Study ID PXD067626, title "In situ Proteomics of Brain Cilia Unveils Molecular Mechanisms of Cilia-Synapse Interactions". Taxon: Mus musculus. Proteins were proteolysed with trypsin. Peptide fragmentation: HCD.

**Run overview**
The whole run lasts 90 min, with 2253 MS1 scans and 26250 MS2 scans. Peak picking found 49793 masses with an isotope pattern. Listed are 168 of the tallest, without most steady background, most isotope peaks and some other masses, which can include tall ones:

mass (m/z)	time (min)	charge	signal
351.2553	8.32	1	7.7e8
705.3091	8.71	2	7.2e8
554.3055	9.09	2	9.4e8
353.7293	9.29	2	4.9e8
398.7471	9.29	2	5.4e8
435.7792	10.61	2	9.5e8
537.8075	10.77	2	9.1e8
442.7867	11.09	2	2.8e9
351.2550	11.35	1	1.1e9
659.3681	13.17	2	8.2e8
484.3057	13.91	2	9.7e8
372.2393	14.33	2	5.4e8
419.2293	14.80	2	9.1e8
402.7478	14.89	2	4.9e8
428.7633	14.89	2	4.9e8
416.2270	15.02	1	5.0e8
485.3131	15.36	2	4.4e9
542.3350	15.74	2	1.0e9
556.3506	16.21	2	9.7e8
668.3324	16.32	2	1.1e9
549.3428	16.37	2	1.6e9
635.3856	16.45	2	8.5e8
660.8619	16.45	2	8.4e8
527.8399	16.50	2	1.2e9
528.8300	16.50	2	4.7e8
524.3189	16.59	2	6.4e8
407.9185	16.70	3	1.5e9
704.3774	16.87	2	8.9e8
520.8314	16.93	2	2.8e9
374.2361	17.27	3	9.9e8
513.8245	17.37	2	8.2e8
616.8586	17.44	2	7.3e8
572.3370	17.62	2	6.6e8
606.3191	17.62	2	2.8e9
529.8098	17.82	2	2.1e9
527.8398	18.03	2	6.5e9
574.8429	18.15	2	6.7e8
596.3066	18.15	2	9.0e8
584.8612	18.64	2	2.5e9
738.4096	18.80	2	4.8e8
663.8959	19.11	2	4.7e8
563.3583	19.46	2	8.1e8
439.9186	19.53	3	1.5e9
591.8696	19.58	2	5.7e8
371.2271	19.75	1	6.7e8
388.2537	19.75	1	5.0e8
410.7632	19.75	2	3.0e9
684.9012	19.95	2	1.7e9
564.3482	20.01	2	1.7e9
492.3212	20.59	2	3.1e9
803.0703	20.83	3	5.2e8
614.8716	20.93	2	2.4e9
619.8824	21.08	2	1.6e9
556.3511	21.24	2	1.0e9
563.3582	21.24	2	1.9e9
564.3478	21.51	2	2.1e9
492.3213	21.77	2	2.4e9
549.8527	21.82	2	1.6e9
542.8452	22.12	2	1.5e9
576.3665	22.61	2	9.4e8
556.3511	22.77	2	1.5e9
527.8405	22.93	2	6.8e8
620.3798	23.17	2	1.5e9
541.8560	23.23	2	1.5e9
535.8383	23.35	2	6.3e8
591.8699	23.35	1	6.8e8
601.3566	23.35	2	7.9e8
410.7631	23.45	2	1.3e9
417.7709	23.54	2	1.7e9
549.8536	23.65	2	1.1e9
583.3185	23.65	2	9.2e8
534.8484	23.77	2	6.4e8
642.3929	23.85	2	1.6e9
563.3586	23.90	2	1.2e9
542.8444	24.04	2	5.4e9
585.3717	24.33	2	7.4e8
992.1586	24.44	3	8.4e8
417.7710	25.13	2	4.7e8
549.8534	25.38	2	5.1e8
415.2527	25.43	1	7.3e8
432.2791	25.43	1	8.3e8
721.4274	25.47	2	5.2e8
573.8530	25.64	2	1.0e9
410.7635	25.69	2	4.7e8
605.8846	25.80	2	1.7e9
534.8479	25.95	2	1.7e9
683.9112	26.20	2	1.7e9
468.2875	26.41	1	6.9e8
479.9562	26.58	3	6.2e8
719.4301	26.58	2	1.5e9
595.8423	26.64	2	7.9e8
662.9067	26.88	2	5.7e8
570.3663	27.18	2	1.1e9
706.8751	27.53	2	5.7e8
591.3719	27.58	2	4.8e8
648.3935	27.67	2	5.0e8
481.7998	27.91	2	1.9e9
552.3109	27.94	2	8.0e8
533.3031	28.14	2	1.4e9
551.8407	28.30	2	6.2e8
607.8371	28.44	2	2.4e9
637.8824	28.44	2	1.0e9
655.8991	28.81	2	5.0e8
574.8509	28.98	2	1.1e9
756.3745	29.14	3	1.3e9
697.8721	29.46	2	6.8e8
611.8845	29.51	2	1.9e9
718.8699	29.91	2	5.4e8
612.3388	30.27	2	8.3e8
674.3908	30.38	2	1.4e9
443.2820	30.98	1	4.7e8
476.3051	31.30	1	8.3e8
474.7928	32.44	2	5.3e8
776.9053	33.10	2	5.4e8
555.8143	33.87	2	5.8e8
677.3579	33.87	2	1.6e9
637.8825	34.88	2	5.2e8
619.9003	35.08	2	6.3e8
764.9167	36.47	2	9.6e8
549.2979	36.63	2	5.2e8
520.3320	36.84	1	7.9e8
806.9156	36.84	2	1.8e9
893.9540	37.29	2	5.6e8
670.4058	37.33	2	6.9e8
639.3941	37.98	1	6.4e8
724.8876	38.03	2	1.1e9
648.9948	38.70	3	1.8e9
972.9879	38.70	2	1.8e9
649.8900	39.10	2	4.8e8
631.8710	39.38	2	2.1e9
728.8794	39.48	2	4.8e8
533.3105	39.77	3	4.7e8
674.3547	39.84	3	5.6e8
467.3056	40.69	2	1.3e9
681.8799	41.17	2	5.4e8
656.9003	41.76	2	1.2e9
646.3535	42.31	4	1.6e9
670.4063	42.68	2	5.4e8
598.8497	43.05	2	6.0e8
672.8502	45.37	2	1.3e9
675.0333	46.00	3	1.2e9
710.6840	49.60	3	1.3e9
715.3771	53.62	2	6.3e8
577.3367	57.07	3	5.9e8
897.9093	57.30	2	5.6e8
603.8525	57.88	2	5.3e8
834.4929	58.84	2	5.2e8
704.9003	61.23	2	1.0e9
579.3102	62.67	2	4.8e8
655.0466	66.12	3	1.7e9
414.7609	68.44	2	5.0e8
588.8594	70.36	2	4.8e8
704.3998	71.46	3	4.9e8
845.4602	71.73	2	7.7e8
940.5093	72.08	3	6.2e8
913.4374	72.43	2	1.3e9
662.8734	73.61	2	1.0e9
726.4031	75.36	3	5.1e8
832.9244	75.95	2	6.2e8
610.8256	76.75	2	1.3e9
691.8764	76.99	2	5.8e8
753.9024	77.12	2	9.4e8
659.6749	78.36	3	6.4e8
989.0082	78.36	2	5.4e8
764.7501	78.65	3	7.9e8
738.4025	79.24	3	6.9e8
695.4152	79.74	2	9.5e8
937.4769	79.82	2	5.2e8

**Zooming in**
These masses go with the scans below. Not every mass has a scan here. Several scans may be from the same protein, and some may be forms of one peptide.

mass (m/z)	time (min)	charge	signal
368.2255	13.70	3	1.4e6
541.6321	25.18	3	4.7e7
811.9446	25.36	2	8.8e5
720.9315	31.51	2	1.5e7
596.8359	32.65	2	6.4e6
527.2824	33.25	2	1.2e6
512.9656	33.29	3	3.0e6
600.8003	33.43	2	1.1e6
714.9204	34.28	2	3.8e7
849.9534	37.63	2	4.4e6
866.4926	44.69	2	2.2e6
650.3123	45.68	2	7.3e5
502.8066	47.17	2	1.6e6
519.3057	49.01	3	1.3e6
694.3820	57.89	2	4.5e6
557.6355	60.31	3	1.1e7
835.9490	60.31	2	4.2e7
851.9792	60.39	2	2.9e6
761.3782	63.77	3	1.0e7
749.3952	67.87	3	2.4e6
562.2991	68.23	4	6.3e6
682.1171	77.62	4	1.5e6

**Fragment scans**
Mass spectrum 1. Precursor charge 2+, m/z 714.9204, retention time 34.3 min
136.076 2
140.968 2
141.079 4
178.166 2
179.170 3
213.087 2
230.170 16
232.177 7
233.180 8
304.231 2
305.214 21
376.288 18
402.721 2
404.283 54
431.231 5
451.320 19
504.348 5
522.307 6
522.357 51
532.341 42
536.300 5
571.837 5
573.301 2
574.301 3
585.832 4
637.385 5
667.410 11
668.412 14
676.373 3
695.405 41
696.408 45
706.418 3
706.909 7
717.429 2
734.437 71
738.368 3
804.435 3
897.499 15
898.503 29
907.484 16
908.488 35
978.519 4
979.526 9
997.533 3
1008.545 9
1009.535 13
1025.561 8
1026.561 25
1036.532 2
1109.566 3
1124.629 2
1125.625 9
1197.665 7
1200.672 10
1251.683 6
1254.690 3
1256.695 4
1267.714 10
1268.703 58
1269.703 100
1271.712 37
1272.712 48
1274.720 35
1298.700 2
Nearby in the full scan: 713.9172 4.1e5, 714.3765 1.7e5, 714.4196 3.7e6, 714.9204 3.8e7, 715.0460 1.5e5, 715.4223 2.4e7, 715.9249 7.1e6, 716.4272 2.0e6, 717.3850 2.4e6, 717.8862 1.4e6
Peak identities:
immonium Y 136.076
cleaved tag 305.214
a1 376.288
b1 404.283
y1 451.320
a2 504.348
y2 522.357
b2 532.341
y3 637.385
a3 667.410
b3 695.405
y4 734.437
y5 897.499
b5 907.484
b6 978.519
y6 1025.561
Proposed peptide: [+304.2071]-VQYPDAK[+304.2071]
Match probability: 99%
Source protein: E3 ubiquitin-protein ligase ARIH1 (Arih1, Q9Z1K5)

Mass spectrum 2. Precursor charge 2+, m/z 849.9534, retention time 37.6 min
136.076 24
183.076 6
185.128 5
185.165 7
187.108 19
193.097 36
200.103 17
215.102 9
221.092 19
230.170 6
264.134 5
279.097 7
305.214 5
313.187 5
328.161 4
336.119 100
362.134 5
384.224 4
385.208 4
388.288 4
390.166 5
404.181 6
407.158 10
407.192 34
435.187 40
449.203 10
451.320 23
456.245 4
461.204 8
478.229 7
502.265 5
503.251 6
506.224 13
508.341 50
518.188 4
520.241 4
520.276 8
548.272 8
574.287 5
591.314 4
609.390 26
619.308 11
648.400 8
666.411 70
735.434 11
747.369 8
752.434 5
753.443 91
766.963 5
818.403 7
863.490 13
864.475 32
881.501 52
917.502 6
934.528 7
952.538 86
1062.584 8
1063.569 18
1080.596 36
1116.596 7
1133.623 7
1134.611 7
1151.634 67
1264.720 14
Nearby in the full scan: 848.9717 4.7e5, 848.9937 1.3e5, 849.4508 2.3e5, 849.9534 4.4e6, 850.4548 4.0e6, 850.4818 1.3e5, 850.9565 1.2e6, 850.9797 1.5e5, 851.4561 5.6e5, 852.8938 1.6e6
Peak identities:
immonium Y 136.076
internal IA 185.128
internal DV-CO 187.108
a2 193.097
internal AQ 200.103
internal DV 215.102
b2 221.092
internal YD 279.097
cleaved tag 305.214
internal IAQ 313.187
internal QAQ 328.161
b3 336.119
internal IAQA 384.224
a4 407.192
b4 435.187
y1 451.320
y2 508.341
a5 520.276
b5 548.272
a6 591.314
y3 609.390
b6 619.308
y4-H2O 648.400
y4 666.411
y5-H2O 735.434
b7 747.369
y5 753.443
b8 818.403
y6-H2O 863.490
y6-NH3 864.475
y6 881.501
y7-H2O 934.528
y7 952.538
y8-H2O 1062.584
y8-NH3 1063.569
y8 1080.596
y9-H2O 1133.623
y9-NH3 1134.611
y9 1151.634
y10 1264.720
Proposed peptide: GYDVIAQAQSGTGK[+304.2071]
Match probability: 99%
Source protein: Eukaryotic initiation factor 4A-II (Eif4a2, P10630) (or a close relative)

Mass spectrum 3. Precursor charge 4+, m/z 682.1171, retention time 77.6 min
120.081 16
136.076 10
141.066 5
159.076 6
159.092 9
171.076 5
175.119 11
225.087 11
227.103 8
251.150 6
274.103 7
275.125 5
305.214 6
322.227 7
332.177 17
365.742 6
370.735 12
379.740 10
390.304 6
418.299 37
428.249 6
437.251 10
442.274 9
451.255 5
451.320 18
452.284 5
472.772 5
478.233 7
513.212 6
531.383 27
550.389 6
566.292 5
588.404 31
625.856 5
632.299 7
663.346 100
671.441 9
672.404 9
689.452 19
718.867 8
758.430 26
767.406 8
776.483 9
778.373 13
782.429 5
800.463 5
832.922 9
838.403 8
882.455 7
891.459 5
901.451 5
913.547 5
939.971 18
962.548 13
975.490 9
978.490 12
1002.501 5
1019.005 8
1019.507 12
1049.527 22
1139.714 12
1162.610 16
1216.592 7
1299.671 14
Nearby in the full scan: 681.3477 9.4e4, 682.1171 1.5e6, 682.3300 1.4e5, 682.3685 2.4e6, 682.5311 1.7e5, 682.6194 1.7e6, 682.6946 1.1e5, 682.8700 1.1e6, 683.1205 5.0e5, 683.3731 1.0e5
Peak identities:
immonium Y 136.076
internal GT-H2O 141.066
internal GT 159.076
y1 175.119
internal PE 227.103
internal IH 251.150
internal SAD 274.103
internal HH 275.125
cleaved tag 305.214
y5^2+ 332.177
a1 390.304
b1 418.299
y3 437.251
b2 531.383
y4 566.292
b3 588.404
y5 663.346
b4-H2O 671.441
b4 689.452
y12^2+ 718.867
b5 776.483
y6 778.373
b12^2+ 782.429
y14^2+ 832.922
y15^2+ 882.455
y7 891.459
y16^2+ 939.971
b7 962.548
y17^2+ 975.490
y8 978.490
y18^2+ 1019.005
y18^2+ 13C 1019.507
y9 1049.527
y10 1162.610
y11 1299.671
Proposed peptide: [+304.2071]-LLGTSADVDIHHLASLDPEVYR
Match probability: 99%
Source protein: Ubiquitin-protein ligase E3C (Ube3c, Q80U95)

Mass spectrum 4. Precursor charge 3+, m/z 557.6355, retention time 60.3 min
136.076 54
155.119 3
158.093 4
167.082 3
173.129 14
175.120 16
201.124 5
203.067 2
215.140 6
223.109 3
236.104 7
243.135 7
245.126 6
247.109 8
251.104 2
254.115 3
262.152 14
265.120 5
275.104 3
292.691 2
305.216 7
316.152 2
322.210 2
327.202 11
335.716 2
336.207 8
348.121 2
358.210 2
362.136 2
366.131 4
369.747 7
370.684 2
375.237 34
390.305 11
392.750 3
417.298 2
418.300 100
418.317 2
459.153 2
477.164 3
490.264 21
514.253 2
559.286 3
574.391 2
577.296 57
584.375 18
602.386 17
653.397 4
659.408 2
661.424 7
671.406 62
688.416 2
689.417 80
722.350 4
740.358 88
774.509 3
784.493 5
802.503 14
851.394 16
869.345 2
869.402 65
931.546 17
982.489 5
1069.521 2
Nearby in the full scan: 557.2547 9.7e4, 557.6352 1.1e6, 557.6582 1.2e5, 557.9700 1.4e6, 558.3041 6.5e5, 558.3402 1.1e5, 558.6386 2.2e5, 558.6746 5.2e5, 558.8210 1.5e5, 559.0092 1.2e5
Peak identities:
immonium Y 136.076
y1-NH3 158.093
internal SI-CO 173.129
y1 175.120
internal SI 201.124
internal SD 203.067
internal IE-CO 215.140
internal YS-CO 223.109
internal IE 243.135
y2-NH3 245.126
internal YS 251.104
y2 262.152
cleaved tag 305.216
internal SDL 316.152
internal YSD-H2O 348.121
y3-NH3 358.210
internal YSD 366.131
y6^2+ 370.684
y3 375.237
a1 390.305
b1 418.300
y4 490.264
internal PSSIE 514.253
y5-H2O 559.286
a3 574.391
y5 577.296
b3-H2O 584.375
b3 602.386
a4 661.424
b4-H2O 671.406
b4 689.417
y6-H2O 722.350
y6 740.358
a5 774.509
b5-H2O 784.493
b5 802.503
y7-H2O 851.394
y7 869.402
b6 931.546
y8 982.489
y9 1069.521
Proposed peptide: [+304.2071]-LPSSIEYSDLSR
Match probability: 99%
Source protein: Ubiquitin-protein ligase E3C (Ube3c, Q80U95)

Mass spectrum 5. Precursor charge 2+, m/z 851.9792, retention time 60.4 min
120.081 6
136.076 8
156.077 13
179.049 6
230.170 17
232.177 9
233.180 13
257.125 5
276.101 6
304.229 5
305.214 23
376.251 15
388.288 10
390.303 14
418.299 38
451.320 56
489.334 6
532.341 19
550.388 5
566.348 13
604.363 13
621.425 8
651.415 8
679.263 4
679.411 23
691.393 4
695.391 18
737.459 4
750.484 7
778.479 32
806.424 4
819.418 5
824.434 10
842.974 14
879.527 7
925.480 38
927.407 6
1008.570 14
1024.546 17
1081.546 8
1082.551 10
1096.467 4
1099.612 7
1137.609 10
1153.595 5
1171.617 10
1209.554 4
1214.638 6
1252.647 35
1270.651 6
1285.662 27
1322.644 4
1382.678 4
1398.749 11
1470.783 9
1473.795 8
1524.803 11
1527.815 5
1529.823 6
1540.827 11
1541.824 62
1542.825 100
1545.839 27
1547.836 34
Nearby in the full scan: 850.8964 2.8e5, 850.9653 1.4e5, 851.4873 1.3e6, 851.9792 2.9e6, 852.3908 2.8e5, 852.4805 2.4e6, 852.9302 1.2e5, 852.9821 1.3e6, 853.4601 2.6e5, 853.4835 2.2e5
Peak identities:
immonium F 120.081
cleaved tag 305.214
a1 390.303
b1 418.299
y1 451.320
b2 532.341
y2 566.348
a3 651.415
b3 679.411
y3 695.391
a4 750.484
b4 778.479
y4-H2O 806.424
y4 824.434
precursor-H2O^2+ 842.974
b5 879.527
y5 925.480
b6 1008.570
y6 1024.546
b7 1137.609
y7 1171.617
b8 1252.647
y8 1285.662
Proposed peptide: [+304.2071]-INFVTEEDK[+304.2071]
Match probability: 99%
Source protein: Eukaryotic initiation factor 4A-II (Eif4a2, P10630)

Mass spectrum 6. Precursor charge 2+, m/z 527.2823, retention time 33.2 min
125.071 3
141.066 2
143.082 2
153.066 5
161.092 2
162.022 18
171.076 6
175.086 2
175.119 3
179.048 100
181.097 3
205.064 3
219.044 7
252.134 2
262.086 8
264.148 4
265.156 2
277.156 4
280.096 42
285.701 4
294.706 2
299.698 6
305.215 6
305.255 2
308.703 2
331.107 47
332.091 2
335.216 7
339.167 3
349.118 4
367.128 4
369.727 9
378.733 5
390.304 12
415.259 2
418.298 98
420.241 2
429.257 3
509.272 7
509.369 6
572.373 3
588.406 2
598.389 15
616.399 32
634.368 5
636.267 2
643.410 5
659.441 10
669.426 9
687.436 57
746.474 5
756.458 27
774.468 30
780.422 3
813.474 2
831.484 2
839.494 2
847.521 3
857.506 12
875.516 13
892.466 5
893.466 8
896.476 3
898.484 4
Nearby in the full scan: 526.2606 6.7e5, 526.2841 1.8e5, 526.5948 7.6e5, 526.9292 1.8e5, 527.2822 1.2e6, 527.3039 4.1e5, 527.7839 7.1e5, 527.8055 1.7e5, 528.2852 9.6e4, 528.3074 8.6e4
Peak identities:
y1 179.048
y2-H2O 262.086
y2 280.096
cleaved tag 305.215
y3-H2O 349.118
y3 367.128
a1 390.304
b1 418.298
a3 588.406
b3-H2O 598.389
b3 616.399
y6 636.267
a4 659.441
b4-H2O 669.426
b4 687.436
a5 746.474
b5-H2O 756.458
b5 774.468
a6 847.521
b6-H2O 857.506
b6 875.516
Proposed peptide: [+304.2071]-LPTASTC[+57.0215]
Match probability: 98%
Source protein: Ubiquitin-protein ligase E3C (Ube3c, Q80U95)

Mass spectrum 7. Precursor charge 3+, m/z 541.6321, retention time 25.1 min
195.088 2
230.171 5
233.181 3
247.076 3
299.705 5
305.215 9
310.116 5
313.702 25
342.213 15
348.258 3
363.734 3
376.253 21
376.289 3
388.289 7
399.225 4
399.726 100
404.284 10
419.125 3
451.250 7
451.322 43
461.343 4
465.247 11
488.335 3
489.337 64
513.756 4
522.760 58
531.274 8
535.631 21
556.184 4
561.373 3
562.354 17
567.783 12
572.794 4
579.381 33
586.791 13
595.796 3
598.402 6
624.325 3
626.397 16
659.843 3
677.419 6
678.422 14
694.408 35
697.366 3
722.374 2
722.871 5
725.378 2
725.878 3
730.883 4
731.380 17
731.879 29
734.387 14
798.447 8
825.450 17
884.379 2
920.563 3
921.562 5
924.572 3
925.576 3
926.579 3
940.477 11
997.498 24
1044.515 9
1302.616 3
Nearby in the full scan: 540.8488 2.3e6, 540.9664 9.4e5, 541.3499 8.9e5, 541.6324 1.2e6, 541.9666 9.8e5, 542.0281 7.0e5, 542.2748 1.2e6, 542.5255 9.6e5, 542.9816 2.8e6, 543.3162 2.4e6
Peak identities:
internal HG 195.088
internal DM 247.076
cleaved tag 305.215
internal HGD 310.116
b3^2+ 313.702
b4^2+ 342.213
a1 348.258
b1 376.253
b5^2+ 399.726
internal GDMD 419.125
y1 451.322
a2 461.343
b6^2+ 465.247
b2 489.337
b7-H2O^2+ 513.756
b7^2+ 522.760
precursor-H2O^3+ 535.631
y2-H2O 561.373
y2-NH3 562.354
y7^2+ 567.783
y2 579.381
b8^2+ 586.791
a3 598.402
y8^2+ 624.325
b3 626.397
y3 694.408
b5 798.447
y4 825.450
y5 940.477
y6 997.498
b7 1044.515
Proposed peptide: [+304.2071]-ALHGDMDQK[+304.2071]
Match probability: 99%
Source protein: Eukaryotic initiation factor 4A-II (Eif4a2, P10630)

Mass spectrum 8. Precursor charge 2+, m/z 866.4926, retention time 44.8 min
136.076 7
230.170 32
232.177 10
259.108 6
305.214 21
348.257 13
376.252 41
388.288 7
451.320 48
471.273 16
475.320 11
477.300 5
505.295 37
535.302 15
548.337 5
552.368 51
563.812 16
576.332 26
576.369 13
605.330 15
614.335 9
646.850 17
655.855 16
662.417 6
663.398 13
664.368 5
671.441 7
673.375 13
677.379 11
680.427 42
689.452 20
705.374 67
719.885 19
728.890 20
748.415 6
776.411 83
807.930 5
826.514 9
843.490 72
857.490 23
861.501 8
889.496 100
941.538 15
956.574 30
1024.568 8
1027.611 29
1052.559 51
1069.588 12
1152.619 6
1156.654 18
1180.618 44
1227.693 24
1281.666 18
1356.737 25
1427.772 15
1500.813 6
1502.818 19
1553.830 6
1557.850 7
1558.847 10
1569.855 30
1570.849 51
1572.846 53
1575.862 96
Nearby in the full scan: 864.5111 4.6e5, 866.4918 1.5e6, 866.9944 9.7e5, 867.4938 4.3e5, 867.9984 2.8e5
Peak identities:
immonium Y 136.076
cleaved tag 305.214
a1 348.257
b1 376.252
y1 451.320
a2 477.300
b2 505.295
a3 548.337
y2 552.368
b3 576.332
y3-H2O 662.417
y3-NH3 663.398
a4 677.379
y3 680.427
b4 705.374
a5 748.415
b5 776.411
y4 843.490
precursor-H2O^2+ 857.490
a6 861.501
b6 889.496
y5 956.574
a7 1024.568
y6 1027.611
b7 1052.559
a8 1152.619
y7 1156.654
b8 1180.618
y8 1227.693
b9 1281.666
y9 1356.737
Proposed peptide: [+304.2071]-AEAEALYQTK[+304.2071]
Match probability: 99%
Source protein: Keratin, type II cytoskeletal 71 (Krt71, Q9R0H5) (or a close relative), a common contaminant

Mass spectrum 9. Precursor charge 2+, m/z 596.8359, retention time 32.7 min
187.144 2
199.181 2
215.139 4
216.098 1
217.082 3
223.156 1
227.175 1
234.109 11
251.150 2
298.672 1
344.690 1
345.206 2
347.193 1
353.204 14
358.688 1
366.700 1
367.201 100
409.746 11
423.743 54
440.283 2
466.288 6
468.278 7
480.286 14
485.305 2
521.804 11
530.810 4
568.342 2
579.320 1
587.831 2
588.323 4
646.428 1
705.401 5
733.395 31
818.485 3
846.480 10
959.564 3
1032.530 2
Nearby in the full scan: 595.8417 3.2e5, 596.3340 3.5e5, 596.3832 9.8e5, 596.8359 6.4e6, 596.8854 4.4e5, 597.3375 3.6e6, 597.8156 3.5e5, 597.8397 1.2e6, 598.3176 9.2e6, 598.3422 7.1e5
Peak identities:
internal IT-CO 187.144
internal LI-CO 199.181
internal IT 215.139
y2-H2O 216.098
y2-NH3 217.082
internal HL-CO 223.156
internal LI 227.175
y2 234.109
internal HL 251.150
y3 347.193
b4^2+ 423.743
a1 440.283
b1 468.278
b5^2+ 480.286
b6-H2O^2+ 521.804
b6^2+ 530.810
a2 568.342
precursor-H2O^2+ 587.831
precursor-NH3^2+ 588.323
a3 705.401
b3 733.395
a4 818.485
b4 846.480
b5 959.564
Proposed peptide: [+304.2071]-YQHLITN
Match probability: 95%
Source protein: E3 ubiquitin-protein ligase ARIH1 (Arih1, Q9Z1K5)

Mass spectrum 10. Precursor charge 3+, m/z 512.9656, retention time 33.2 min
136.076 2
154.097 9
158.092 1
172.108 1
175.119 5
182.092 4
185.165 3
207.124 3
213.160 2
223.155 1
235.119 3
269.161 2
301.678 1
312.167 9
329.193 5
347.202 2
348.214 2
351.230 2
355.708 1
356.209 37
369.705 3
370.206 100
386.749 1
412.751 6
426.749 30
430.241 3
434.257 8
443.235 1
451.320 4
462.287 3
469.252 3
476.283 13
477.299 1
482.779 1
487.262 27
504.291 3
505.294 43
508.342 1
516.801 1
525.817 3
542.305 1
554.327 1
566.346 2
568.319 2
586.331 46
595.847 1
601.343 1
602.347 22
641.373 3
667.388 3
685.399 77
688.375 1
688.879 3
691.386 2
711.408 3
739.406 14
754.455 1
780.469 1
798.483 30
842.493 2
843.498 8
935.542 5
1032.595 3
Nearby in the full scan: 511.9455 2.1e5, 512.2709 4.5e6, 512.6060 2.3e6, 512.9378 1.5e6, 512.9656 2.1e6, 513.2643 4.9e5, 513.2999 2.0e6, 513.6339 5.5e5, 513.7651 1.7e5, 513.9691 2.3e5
Peak identities:
y1-NH3 158.092
y1 175.119
internal IV-CO 185.165
internal PH-CO 207.124
internal IV 213.160
internal PH 235.119
y3-NH3 312.167
y3 329.193
b4^2+ 370.206
b5^2+ 426.749
y4 430.241
b1 434.257
y5-H2O 469.252
b6^2+ 476.283
a2 477.299
y5 487.262
b2 505.294
y10^2+ 516.801
b7^2+ 525.817
b8^2+ 554.327
y6-H2O 568.319
y6 586.331
b9-H2O^2+ 595.847
b3 602.347
y7-H2O 667.388
y7 685.399
a4 711.408
b4 739.406
y8-H2O 780.469
y8 798.483
y9 935.542
y10 1032.595
Proposed peptide: [+304.2071]-EAPHIVVGTPGR
Match probability: 99%
Source protein: Eukaryotic initiation factor 4A-II (Eif4a2, P10630)

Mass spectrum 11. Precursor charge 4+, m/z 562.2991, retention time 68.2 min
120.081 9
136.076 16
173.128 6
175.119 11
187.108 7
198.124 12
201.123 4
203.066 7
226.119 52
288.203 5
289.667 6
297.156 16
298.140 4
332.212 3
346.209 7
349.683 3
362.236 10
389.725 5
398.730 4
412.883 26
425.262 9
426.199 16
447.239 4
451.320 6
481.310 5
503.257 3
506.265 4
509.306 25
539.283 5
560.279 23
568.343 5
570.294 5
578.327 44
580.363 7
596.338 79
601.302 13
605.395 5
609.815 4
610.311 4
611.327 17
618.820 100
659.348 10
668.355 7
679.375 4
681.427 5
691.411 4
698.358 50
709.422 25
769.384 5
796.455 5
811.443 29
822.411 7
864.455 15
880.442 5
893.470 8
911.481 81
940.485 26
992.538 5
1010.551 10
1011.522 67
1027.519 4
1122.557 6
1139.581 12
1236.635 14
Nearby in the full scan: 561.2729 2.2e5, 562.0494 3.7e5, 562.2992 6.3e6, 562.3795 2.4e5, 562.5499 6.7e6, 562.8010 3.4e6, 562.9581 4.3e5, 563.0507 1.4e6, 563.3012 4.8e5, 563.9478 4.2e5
Peak identities:
immonium F 120.081
internal SL-CO 173.128
y1 175.119
internal PQ-CO 198.124
internal SL 201.123
internal SD 203.066
internal PQ 226.119
y2 288.203
internal PQA 297.156
y6^2+ 349.683
b1 362.236
y11^3+ 412.883
y3 425.262
internal PQAE 426.199
a2 481.310
y9^2+ 506.265
b2 509.306
internal PQAEI 539.283
a3 568.343
y10^2+ 570.294
b3-H2O 578.327
b3 596.338
y11-H2O^2+ 609.815
y11-NH3^2+ 610.311
y5 611.327
y11^2+ 618.820
y12-H2O^2+ 659.348
y12^2+ 668.355
a4 681.427
b4-H2O 691.411
y6 698.358
b4 709.422
y14^2+ 769.384
b5 796.455
y7 811.443
b6-H2O 893.470
b6 911.481
y8 940.485
b7-H2O 992.538
b7 1010.551
y9 1011.522
y10-NH3 1122.557
y10 1139.581
y11 1236.635
Proposed peptide: [+304.2071]-GFSLSDVPQAEISGEHLR
Match probability: 99%
Source protein: Glypican-1 (Gpc1, Q9QZF2)

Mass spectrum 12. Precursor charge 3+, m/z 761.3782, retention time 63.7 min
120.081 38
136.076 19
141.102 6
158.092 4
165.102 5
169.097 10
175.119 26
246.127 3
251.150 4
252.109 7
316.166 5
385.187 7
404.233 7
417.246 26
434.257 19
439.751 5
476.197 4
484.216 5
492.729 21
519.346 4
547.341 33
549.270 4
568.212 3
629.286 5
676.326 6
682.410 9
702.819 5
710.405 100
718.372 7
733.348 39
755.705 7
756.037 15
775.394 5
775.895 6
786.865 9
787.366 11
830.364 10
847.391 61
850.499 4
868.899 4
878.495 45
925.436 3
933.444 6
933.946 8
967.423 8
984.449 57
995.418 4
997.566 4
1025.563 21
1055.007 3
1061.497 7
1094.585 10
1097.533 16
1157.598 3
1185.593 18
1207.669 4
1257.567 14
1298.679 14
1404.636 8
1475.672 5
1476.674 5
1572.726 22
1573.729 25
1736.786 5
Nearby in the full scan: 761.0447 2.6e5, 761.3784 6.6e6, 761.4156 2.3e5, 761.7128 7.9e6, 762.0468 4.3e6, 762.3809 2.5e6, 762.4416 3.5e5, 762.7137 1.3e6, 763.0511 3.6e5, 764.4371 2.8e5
Peak identities:
immonium F 120.081
immonium Y 136.076
internal PA-CO 141.102
y1-NH3 158.092
internal PA 169.097
y1 175.119
internal IH 251.150
internal HN 252.109
internal PAF 316.166
y3 417.246
b1 434.257
internal PAFC[+57.0215] 476.197
y9-NH3^2+ 484.216
y9^2+ 492.729
a2 519.346
b2 547.341
y10^2+ 549.270
y11^2+ 629.286
y6 676.326
a3 682.410
y12^2+ 702.819
b3 710.405
b9^2+ 718.372
y7 733.348
precursor-NH3^3+ 755.705
precursor-NH3^3+ 13C 756.037
b10^2+ 775.394
b10^2+ 13C 775.895
y14^2+ 786.865
y14^2+ 13C 787.366
y8-NH3 830.364
y8 847.391
a5 850.499
b5 878.495
b14^2+ 933.444
b14^2+ 13C 933.946
y9-NH3 967.423
y9 984.449
a6 997.566
b6 1025.563
y10 1097.533
a7 1157.598
b7 1185.593
y11 1257.567
b8 1298.679
y12 1404.636
y13 1475.672
y13 13C 1476.674
y14 1572.726
y14 13C 1573.729
Proposed peptide: [+304.2071]-ELYPAFC[+57.0215]IHNGGSDLER
Match probability: 99%
Source protein: Ubiquitin-protein ligase E3C (Ube3c, Q80U95)

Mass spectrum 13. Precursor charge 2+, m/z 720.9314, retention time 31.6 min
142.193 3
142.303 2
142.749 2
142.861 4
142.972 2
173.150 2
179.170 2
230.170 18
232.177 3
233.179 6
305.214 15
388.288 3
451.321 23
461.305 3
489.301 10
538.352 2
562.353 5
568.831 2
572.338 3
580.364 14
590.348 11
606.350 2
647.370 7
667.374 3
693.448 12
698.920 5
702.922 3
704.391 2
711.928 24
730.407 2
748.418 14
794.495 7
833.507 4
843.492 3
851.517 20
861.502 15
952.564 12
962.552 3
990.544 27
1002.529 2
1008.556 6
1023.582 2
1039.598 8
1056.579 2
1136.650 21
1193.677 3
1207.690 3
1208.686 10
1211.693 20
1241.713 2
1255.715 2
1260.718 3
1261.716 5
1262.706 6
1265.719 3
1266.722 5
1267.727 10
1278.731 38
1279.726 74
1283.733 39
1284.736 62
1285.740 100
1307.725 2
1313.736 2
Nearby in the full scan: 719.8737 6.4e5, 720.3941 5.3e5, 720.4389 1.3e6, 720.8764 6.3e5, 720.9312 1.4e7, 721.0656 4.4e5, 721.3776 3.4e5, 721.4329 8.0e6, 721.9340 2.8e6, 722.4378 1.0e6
Peak identities:
cleaved tag 305.214
y1 451.321
a2 461.305
b2 489.301
a3 562.353
b3-H2O 572.338
y2 580.364
b3 590.348
b4 647.370
y3 693.448
precursor-H2O^2+ 711.928
b5-H2O 730.407
b5 748.418
y4 794.495
y5-H2O 833.507
b6-H2O 843.492
y5 851.517
b6 861.502
y6 952.564
a7 962.552
b7 990.544
y7 1039.598
Proposed peptide: [+304.2071]-PSTGTLEK[+304.2071]
Match probability: 99%
Source protein: Glypican-1 (Gpc1, Q9QZF2)

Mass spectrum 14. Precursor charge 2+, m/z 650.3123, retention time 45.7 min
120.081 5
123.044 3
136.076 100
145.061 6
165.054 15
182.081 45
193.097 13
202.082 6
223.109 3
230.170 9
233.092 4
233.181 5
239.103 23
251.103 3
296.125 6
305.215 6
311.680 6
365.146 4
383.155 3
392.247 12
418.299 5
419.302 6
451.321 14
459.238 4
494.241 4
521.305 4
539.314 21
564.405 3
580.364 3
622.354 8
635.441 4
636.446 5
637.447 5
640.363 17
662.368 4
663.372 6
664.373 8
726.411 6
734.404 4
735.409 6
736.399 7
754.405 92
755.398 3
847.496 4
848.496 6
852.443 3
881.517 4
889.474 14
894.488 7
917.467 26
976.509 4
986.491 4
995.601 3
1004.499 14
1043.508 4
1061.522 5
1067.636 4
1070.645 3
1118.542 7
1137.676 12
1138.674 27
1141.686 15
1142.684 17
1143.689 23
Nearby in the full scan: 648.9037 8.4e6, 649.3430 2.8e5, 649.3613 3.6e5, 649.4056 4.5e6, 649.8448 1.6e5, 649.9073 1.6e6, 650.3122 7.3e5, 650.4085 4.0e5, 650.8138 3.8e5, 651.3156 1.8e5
Peak identities:
immonium F 120.081
immonium Y 136.076
internal SG 145.061
y1 182.081
internal SGG 202.082
internal YS-CO 223.109
internal YS-H2O 233.092
y2 239.103
internal YS 251.103
y3 296.125
cleaved tag 305.215
y4-H2O 365.146
y4 383.155
b1 392.247
b2-H2O 521.305
b2 539.314
b3-H2O 622.354
b3 640.363
a4 726.411
b4-H2O 736.399
b4 754.405
a5 889.474
b5 917.467
a6 976.509
b6-H2O 986.491
b6 1004.499
b7-H2O 1043.508
b7 1061.522
b8 1118.542
Proposed peptide: [+304.2071]-SFTNYSGGY
Match probability: 99%
Source protein: Ubiquitin-protein ligase E3C (Ube3c, Q80U95)

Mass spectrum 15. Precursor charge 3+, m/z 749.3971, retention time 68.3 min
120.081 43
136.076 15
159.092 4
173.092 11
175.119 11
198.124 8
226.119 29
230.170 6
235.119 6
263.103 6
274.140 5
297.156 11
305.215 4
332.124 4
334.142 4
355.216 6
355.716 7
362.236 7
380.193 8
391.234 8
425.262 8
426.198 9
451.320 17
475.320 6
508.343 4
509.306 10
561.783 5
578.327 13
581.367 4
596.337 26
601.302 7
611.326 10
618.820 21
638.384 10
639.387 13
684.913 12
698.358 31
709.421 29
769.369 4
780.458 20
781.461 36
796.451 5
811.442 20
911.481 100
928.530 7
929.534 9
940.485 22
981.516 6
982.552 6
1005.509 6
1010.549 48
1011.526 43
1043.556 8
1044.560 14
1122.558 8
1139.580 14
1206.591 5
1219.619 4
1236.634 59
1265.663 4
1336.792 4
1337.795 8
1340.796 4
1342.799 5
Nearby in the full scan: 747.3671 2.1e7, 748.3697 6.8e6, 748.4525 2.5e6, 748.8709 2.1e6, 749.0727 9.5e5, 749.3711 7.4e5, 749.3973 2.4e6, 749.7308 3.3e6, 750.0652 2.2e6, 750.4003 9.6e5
Same neutral mass as scan 11, in a different charge state and at about the same time. Recurring here: that scan's y5, y6, y7, y8, y9, y10, y11 and y11^2+.
Peak identities:
immonium F 120.081
y1 175.119
internal PQ-CO 198.124
internal PQ 226.119
internal PQA 297.156
cleaved tag 305.215
b1 362.236
internal EHL 380.193
y3 425.262
internal PQAE 426.198
b2 509.306
y10-NH3^2+ 561.783
b3-H2O 578.327
b3 596.337
y5 611.326
y11^2+ 618.820
y6 698.358
b4 709.421
b5 796.451
y7 811.442
b6 911.481
y8 940.485
a7 982.552
b7 1010.549
y9 1011.526
y10-NH3 1122.558
y10 1139.580
y11 1236.634
Proposed peptide: [+304.2071]-GFSLSDVPQAEISGEHLR
Match probability: 99%
Source protein: Glypican-1 (Gpc1, Q9QZF2)

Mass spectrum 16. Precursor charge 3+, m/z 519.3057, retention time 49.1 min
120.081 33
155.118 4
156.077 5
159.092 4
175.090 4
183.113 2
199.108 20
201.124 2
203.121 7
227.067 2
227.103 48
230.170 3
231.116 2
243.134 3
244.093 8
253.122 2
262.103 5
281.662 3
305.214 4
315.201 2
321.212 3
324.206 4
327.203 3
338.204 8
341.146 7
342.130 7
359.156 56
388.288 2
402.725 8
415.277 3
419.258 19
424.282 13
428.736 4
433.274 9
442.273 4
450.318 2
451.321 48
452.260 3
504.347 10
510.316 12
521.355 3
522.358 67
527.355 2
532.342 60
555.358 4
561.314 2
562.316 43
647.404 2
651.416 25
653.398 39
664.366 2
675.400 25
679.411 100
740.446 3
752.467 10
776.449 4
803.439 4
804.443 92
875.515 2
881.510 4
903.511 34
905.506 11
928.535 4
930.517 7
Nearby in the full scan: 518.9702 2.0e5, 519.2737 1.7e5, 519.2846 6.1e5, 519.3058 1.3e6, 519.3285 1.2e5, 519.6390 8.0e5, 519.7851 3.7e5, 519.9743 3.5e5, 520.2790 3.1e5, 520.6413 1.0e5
Peak identities:
internal VM-CO 203.121
internal VM 231.116
internal EI 243.134
cleaved tag 305.214
y3^2+ 327.203
b1 433.274
y1 451.321
y2-H2O 504.347
y2 522.358
b2 562.316
a3 647.404
y3 653.398
b3 675.400
y4 752.467
a4 776.449
b4 804.443
a5 875.515
y5 881.510
b5 903.511
Proposed peptide: [+304.2071]-QEIEVMAK[+304.2071]
Match probability: 99%
Source protein: CAAX prenyl protease 1 homolog (Zmpste24, Q80W54)

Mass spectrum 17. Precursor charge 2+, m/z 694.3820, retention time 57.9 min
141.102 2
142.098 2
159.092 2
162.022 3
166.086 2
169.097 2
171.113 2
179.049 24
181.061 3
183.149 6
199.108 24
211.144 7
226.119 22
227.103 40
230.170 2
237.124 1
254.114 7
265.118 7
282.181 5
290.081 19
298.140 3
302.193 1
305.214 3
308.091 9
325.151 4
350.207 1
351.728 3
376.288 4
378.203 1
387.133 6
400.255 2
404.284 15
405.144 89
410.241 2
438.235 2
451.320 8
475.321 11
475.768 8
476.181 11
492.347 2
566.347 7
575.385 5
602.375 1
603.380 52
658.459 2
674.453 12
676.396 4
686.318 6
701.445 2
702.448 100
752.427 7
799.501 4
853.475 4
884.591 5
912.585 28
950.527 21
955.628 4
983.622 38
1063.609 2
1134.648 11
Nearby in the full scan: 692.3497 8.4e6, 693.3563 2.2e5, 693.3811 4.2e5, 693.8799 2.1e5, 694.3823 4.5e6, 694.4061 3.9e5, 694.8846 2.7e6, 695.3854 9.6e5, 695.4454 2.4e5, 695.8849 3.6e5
Peak identities:
internal AP-CO 141.102
internal AP 169.097
y1 179.049
internal PL-CO 183.149
internal PE-CO 199.108
internal PL 211.144
internal PE 227.103
internal PLA 282.181
y2-H2O 290.081
internal APE 298.140
cleaved tag 305.214
y2 308.091
a1 376.288
y3-H2O 387.133
b1 404.284
y3 405.144
b2 475.321
y4 476.181
a3 575.385
b3 603.380
a4 674.453
y6 686.318
b4 702.448
b5 799.501
a6 884.591
b6 912.585
a7 955.628
b7 983.622
Proposed peptide: [+304.2071]-VAQVPLAPEC[+57.0215]
Match probability: 99%
Source protein: Glypican-1 (Gpc1, Q9QZF2)

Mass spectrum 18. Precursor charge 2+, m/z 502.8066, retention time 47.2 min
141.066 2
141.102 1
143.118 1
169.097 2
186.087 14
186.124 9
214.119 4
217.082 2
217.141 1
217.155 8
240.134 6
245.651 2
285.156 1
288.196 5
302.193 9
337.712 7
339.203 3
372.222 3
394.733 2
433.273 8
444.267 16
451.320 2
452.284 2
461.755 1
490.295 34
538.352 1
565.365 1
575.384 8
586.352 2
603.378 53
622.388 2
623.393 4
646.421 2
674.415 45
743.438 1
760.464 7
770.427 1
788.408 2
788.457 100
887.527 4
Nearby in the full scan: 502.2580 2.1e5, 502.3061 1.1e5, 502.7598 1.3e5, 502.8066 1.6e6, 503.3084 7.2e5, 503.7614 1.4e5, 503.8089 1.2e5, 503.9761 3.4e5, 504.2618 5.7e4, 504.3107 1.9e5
Peak identities:
internal AN 186.087
internal NV-CO 186.124
internal NV 214.119
y2 217.155
internal ANV 285.156
b1 433.273
b2 490.295
a3 575.384
b3-NH3 586.352
b3 603.378
a4 646.421
b4 674.415
a5 760.464
b5 788.457
b6 887.527
Proposed peptide: [+304.2071]-QGLANVV
Match probability: 99%
Source protein: Ubiquitin-protein ligase E3C (Ube3c, Q80U95)

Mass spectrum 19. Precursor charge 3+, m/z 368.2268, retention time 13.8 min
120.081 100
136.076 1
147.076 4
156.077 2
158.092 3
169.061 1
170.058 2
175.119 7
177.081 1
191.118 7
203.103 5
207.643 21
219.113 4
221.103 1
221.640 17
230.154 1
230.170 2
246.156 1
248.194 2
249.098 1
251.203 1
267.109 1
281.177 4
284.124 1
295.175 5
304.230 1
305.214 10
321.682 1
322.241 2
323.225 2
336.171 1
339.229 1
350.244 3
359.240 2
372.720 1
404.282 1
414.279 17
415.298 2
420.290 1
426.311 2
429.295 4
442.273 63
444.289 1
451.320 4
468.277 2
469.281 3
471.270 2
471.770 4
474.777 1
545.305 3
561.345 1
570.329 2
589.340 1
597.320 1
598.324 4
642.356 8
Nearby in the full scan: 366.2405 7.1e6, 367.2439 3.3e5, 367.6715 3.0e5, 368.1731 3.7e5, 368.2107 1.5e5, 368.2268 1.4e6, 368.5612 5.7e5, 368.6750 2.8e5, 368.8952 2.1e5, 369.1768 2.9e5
Peak identities:
y1-NH3 158.092
y1 175.119
y2 246.156
cleaved tag 305.214
y6^2+ 321.682
y3 359.240
b4^2+ 372.720
y5 545.305
y6 642.356
Proposed peptide: [+304.2071]-RPGELAR
Match probability: 90%
Source protein: Disabled homolog 2-interacting protein (Dab2ip, Q3UHC7)

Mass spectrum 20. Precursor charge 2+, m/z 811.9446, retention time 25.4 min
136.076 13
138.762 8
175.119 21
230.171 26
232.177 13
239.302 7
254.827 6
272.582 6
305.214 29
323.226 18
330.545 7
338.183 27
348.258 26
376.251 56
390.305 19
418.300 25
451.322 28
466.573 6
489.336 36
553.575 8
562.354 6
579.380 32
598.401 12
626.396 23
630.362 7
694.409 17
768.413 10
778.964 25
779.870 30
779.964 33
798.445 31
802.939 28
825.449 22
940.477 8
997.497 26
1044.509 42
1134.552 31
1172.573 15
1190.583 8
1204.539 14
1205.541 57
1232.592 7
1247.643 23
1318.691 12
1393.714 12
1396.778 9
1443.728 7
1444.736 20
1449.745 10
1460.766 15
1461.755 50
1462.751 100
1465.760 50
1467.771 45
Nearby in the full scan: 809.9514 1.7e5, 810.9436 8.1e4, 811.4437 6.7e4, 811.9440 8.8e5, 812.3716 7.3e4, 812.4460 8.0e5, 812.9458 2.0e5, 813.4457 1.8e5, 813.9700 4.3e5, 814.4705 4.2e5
Same neutral mass as scan 7, at another charge and at about the same time. Shared peaks include that scan's b5, b7, y1, y2, y3, y4, y5 and y6.
Peak identities:
cleaved tag 305.214
a1 348.258
b1 376.251
y1 451.322
b2 489.336
y2-NH3 562.354
y2 579.380
a3 598.401
b3 626.396
y3 694.409
b5 798.445
precursor-H2O^2+ 802.939
y4 825.449
y5 940.477
y6 997.497
b7 1044.509
y7 1134.552
b8 1172.573
y8 1247.643
Proposed peptide: [+304.2071]-ALHGDMDQK[+304.2071]
Match probability: 99%
Source protein: Eukaryotic initiation factor 4A-II (Eif4a2, P10630)

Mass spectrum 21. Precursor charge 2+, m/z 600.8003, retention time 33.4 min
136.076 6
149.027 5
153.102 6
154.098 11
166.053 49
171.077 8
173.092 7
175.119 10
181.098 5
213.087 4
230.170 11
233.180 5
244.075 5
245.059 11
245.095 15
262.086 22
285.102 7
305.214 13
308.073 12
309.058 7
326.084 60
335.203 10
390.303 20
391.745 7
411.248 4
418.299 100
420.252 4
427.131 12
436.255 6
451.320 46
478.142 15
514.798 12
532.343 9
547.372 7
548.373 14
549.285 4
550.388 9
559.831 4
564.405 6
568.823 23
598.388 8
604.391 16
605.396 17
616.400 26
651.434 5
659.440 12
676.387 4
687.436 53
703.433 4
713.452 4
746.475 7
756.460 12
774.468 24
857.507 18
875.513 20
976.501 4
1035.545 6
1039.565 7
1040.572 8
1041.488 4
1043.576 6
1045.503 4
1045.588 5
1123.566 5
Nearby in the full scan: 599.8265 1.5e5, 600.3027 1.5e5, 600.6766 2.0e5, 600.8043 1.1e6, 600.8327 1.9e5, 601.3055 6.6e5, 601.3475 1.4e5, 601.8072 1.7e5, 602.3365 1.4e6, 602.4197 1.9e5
Compared with scan 6, this peptide measures about 147.04 Da heavier. Recurring here: scan 6's b1, b3, b4, b5 and b6. Shifted by that mass: scan 6's y1 to 326.084 (y2 here), y2 to 427.131 (y3 here).
Peak identities:
y1 166.053
internal TA 173.092
y2-CH4SO 262.086
cleaved tag 305.214
y2-H2O 308.073
y2 326.084
a1 390.303
b1 418.299
y3 427.131
b3-H2O 598.388
b3 616.400
a4 659.440
b4 687.436
a5 746.475
b5-H2O 756.460
b5 774.468
b6-H2O 857.507
b6 875.513
b7 1035.545
Proposed peptide: [+304.2071]-LPTASTC[+57.0215]M[+15.9949]
Match probability: 99%
Source protein: Ubiquitin-protein ligase E3C (Ube3c, Q80U95)

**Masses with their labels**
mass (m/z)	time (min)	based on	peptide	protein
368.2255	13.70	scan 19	[+304.2071]-RPGELAR	Dab2ip
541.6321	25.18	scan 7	[+304.2071]-ALHGDMDQK[+304.2071]	Eif4a2
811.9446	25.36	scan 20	[+304.2071]-ALHGDMDQK[+304.2071]	Eif4a2
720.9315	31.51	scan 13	[+304.2071]-PSTGTLEK[+304.2071]	Gpc1
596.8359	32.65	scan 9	[+304.2071]-YQHLITN	Arih1
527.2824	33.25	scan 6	[+304.2071]-LPTASTC[+57.0215]	Ube3c
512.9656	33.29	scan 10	[+304.2071]-EAPHIVVGTPGR	Eif4a2
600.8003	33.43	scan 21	[+304.2071]-LPTASTC[+57.0215]M[+15.9949]	Ube3c
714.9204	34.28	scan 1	[+304.2071]-VQYPDAK[+304.2071]	Arih1
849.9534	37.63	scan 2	GYDVIAQAQSGTGK[+304.2071]	Eif4a2 (or a close relative)
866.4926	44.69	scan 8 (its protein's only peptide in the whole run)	[+304.2071]-AEAEALYQTK[+304.2071]	Krt71 (or a close relative), a contaminant (rests on one peptide)
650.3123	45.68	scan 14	[+304.2071]-SFTNYSGGY	Ube3c
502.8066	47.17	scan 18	[+304.2071]-QGLANVV	Ube3c
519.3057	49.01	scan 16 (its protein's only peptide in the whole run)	[+304.2071]-QEIEVMAK[+304.2071]	Zmpste24 (rests on one peptide)
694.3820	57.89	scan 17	[+304.2071]-VAQVPLAPEC[+57.0215]	Gpc1
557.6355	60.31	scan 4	[+304.2071]-LPSSIEYSDLSR	Ube3c
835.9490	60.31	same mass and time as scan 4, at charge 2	[+304.2071]-LPSSIEYSDLSR	Ube3c
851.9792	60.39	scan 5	[+304.2071]-INFVTEEDK[+304.2071]	Eif4a2
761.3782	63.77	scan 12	[+304.2071]-ELYPAFC[+57.0215]IHNGGSDLER	Ube3c
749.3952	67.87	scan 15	[+304.2071]-GFSLSDVPQAEISGEHLR	Gpc1
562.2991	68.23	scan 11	[+304.2071]-GFSLSDVPQAEISGEHLR	Gpc1
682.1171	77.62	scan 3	[+304.2071]-LLGTSADVDIHHLASLDPEVYR	Ube3c

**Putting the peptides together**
- Scans 1 and 9: 2 peptides of E3 ubiquitin-protein ligase ARIH1 (Arih1, Q9Z1K5). These scans cover residues 256-262 and 285-291 of its 555 residues.
- Scans 2, 5, 7, 10 and 20: 4 peptides of Eukaryotic initiation factor 4A-II (Eif4a2, P10630). These scans cover residues 70-83, 151-162, 302-310 and 374-382 of its 407 residues. 1 of the peptides could also come from a close relative.
- Scans 3, 4, 6, 12, 14, 18 and 21: 7 peptides of Ubiquitin-protein ligase E3C (Ube3c, Q80U95). These scans cover residues 219-230, 847-868, 941-947, 978-986 and 1028-1052 of its 1083 residues.
- Scans 11, 13, 15 and 17: 3 peptides of Glypican-1 (Gpc1, Q9QZF2). These scans cover residues 43-60, 236-245 and 369-376 of its 557 residues.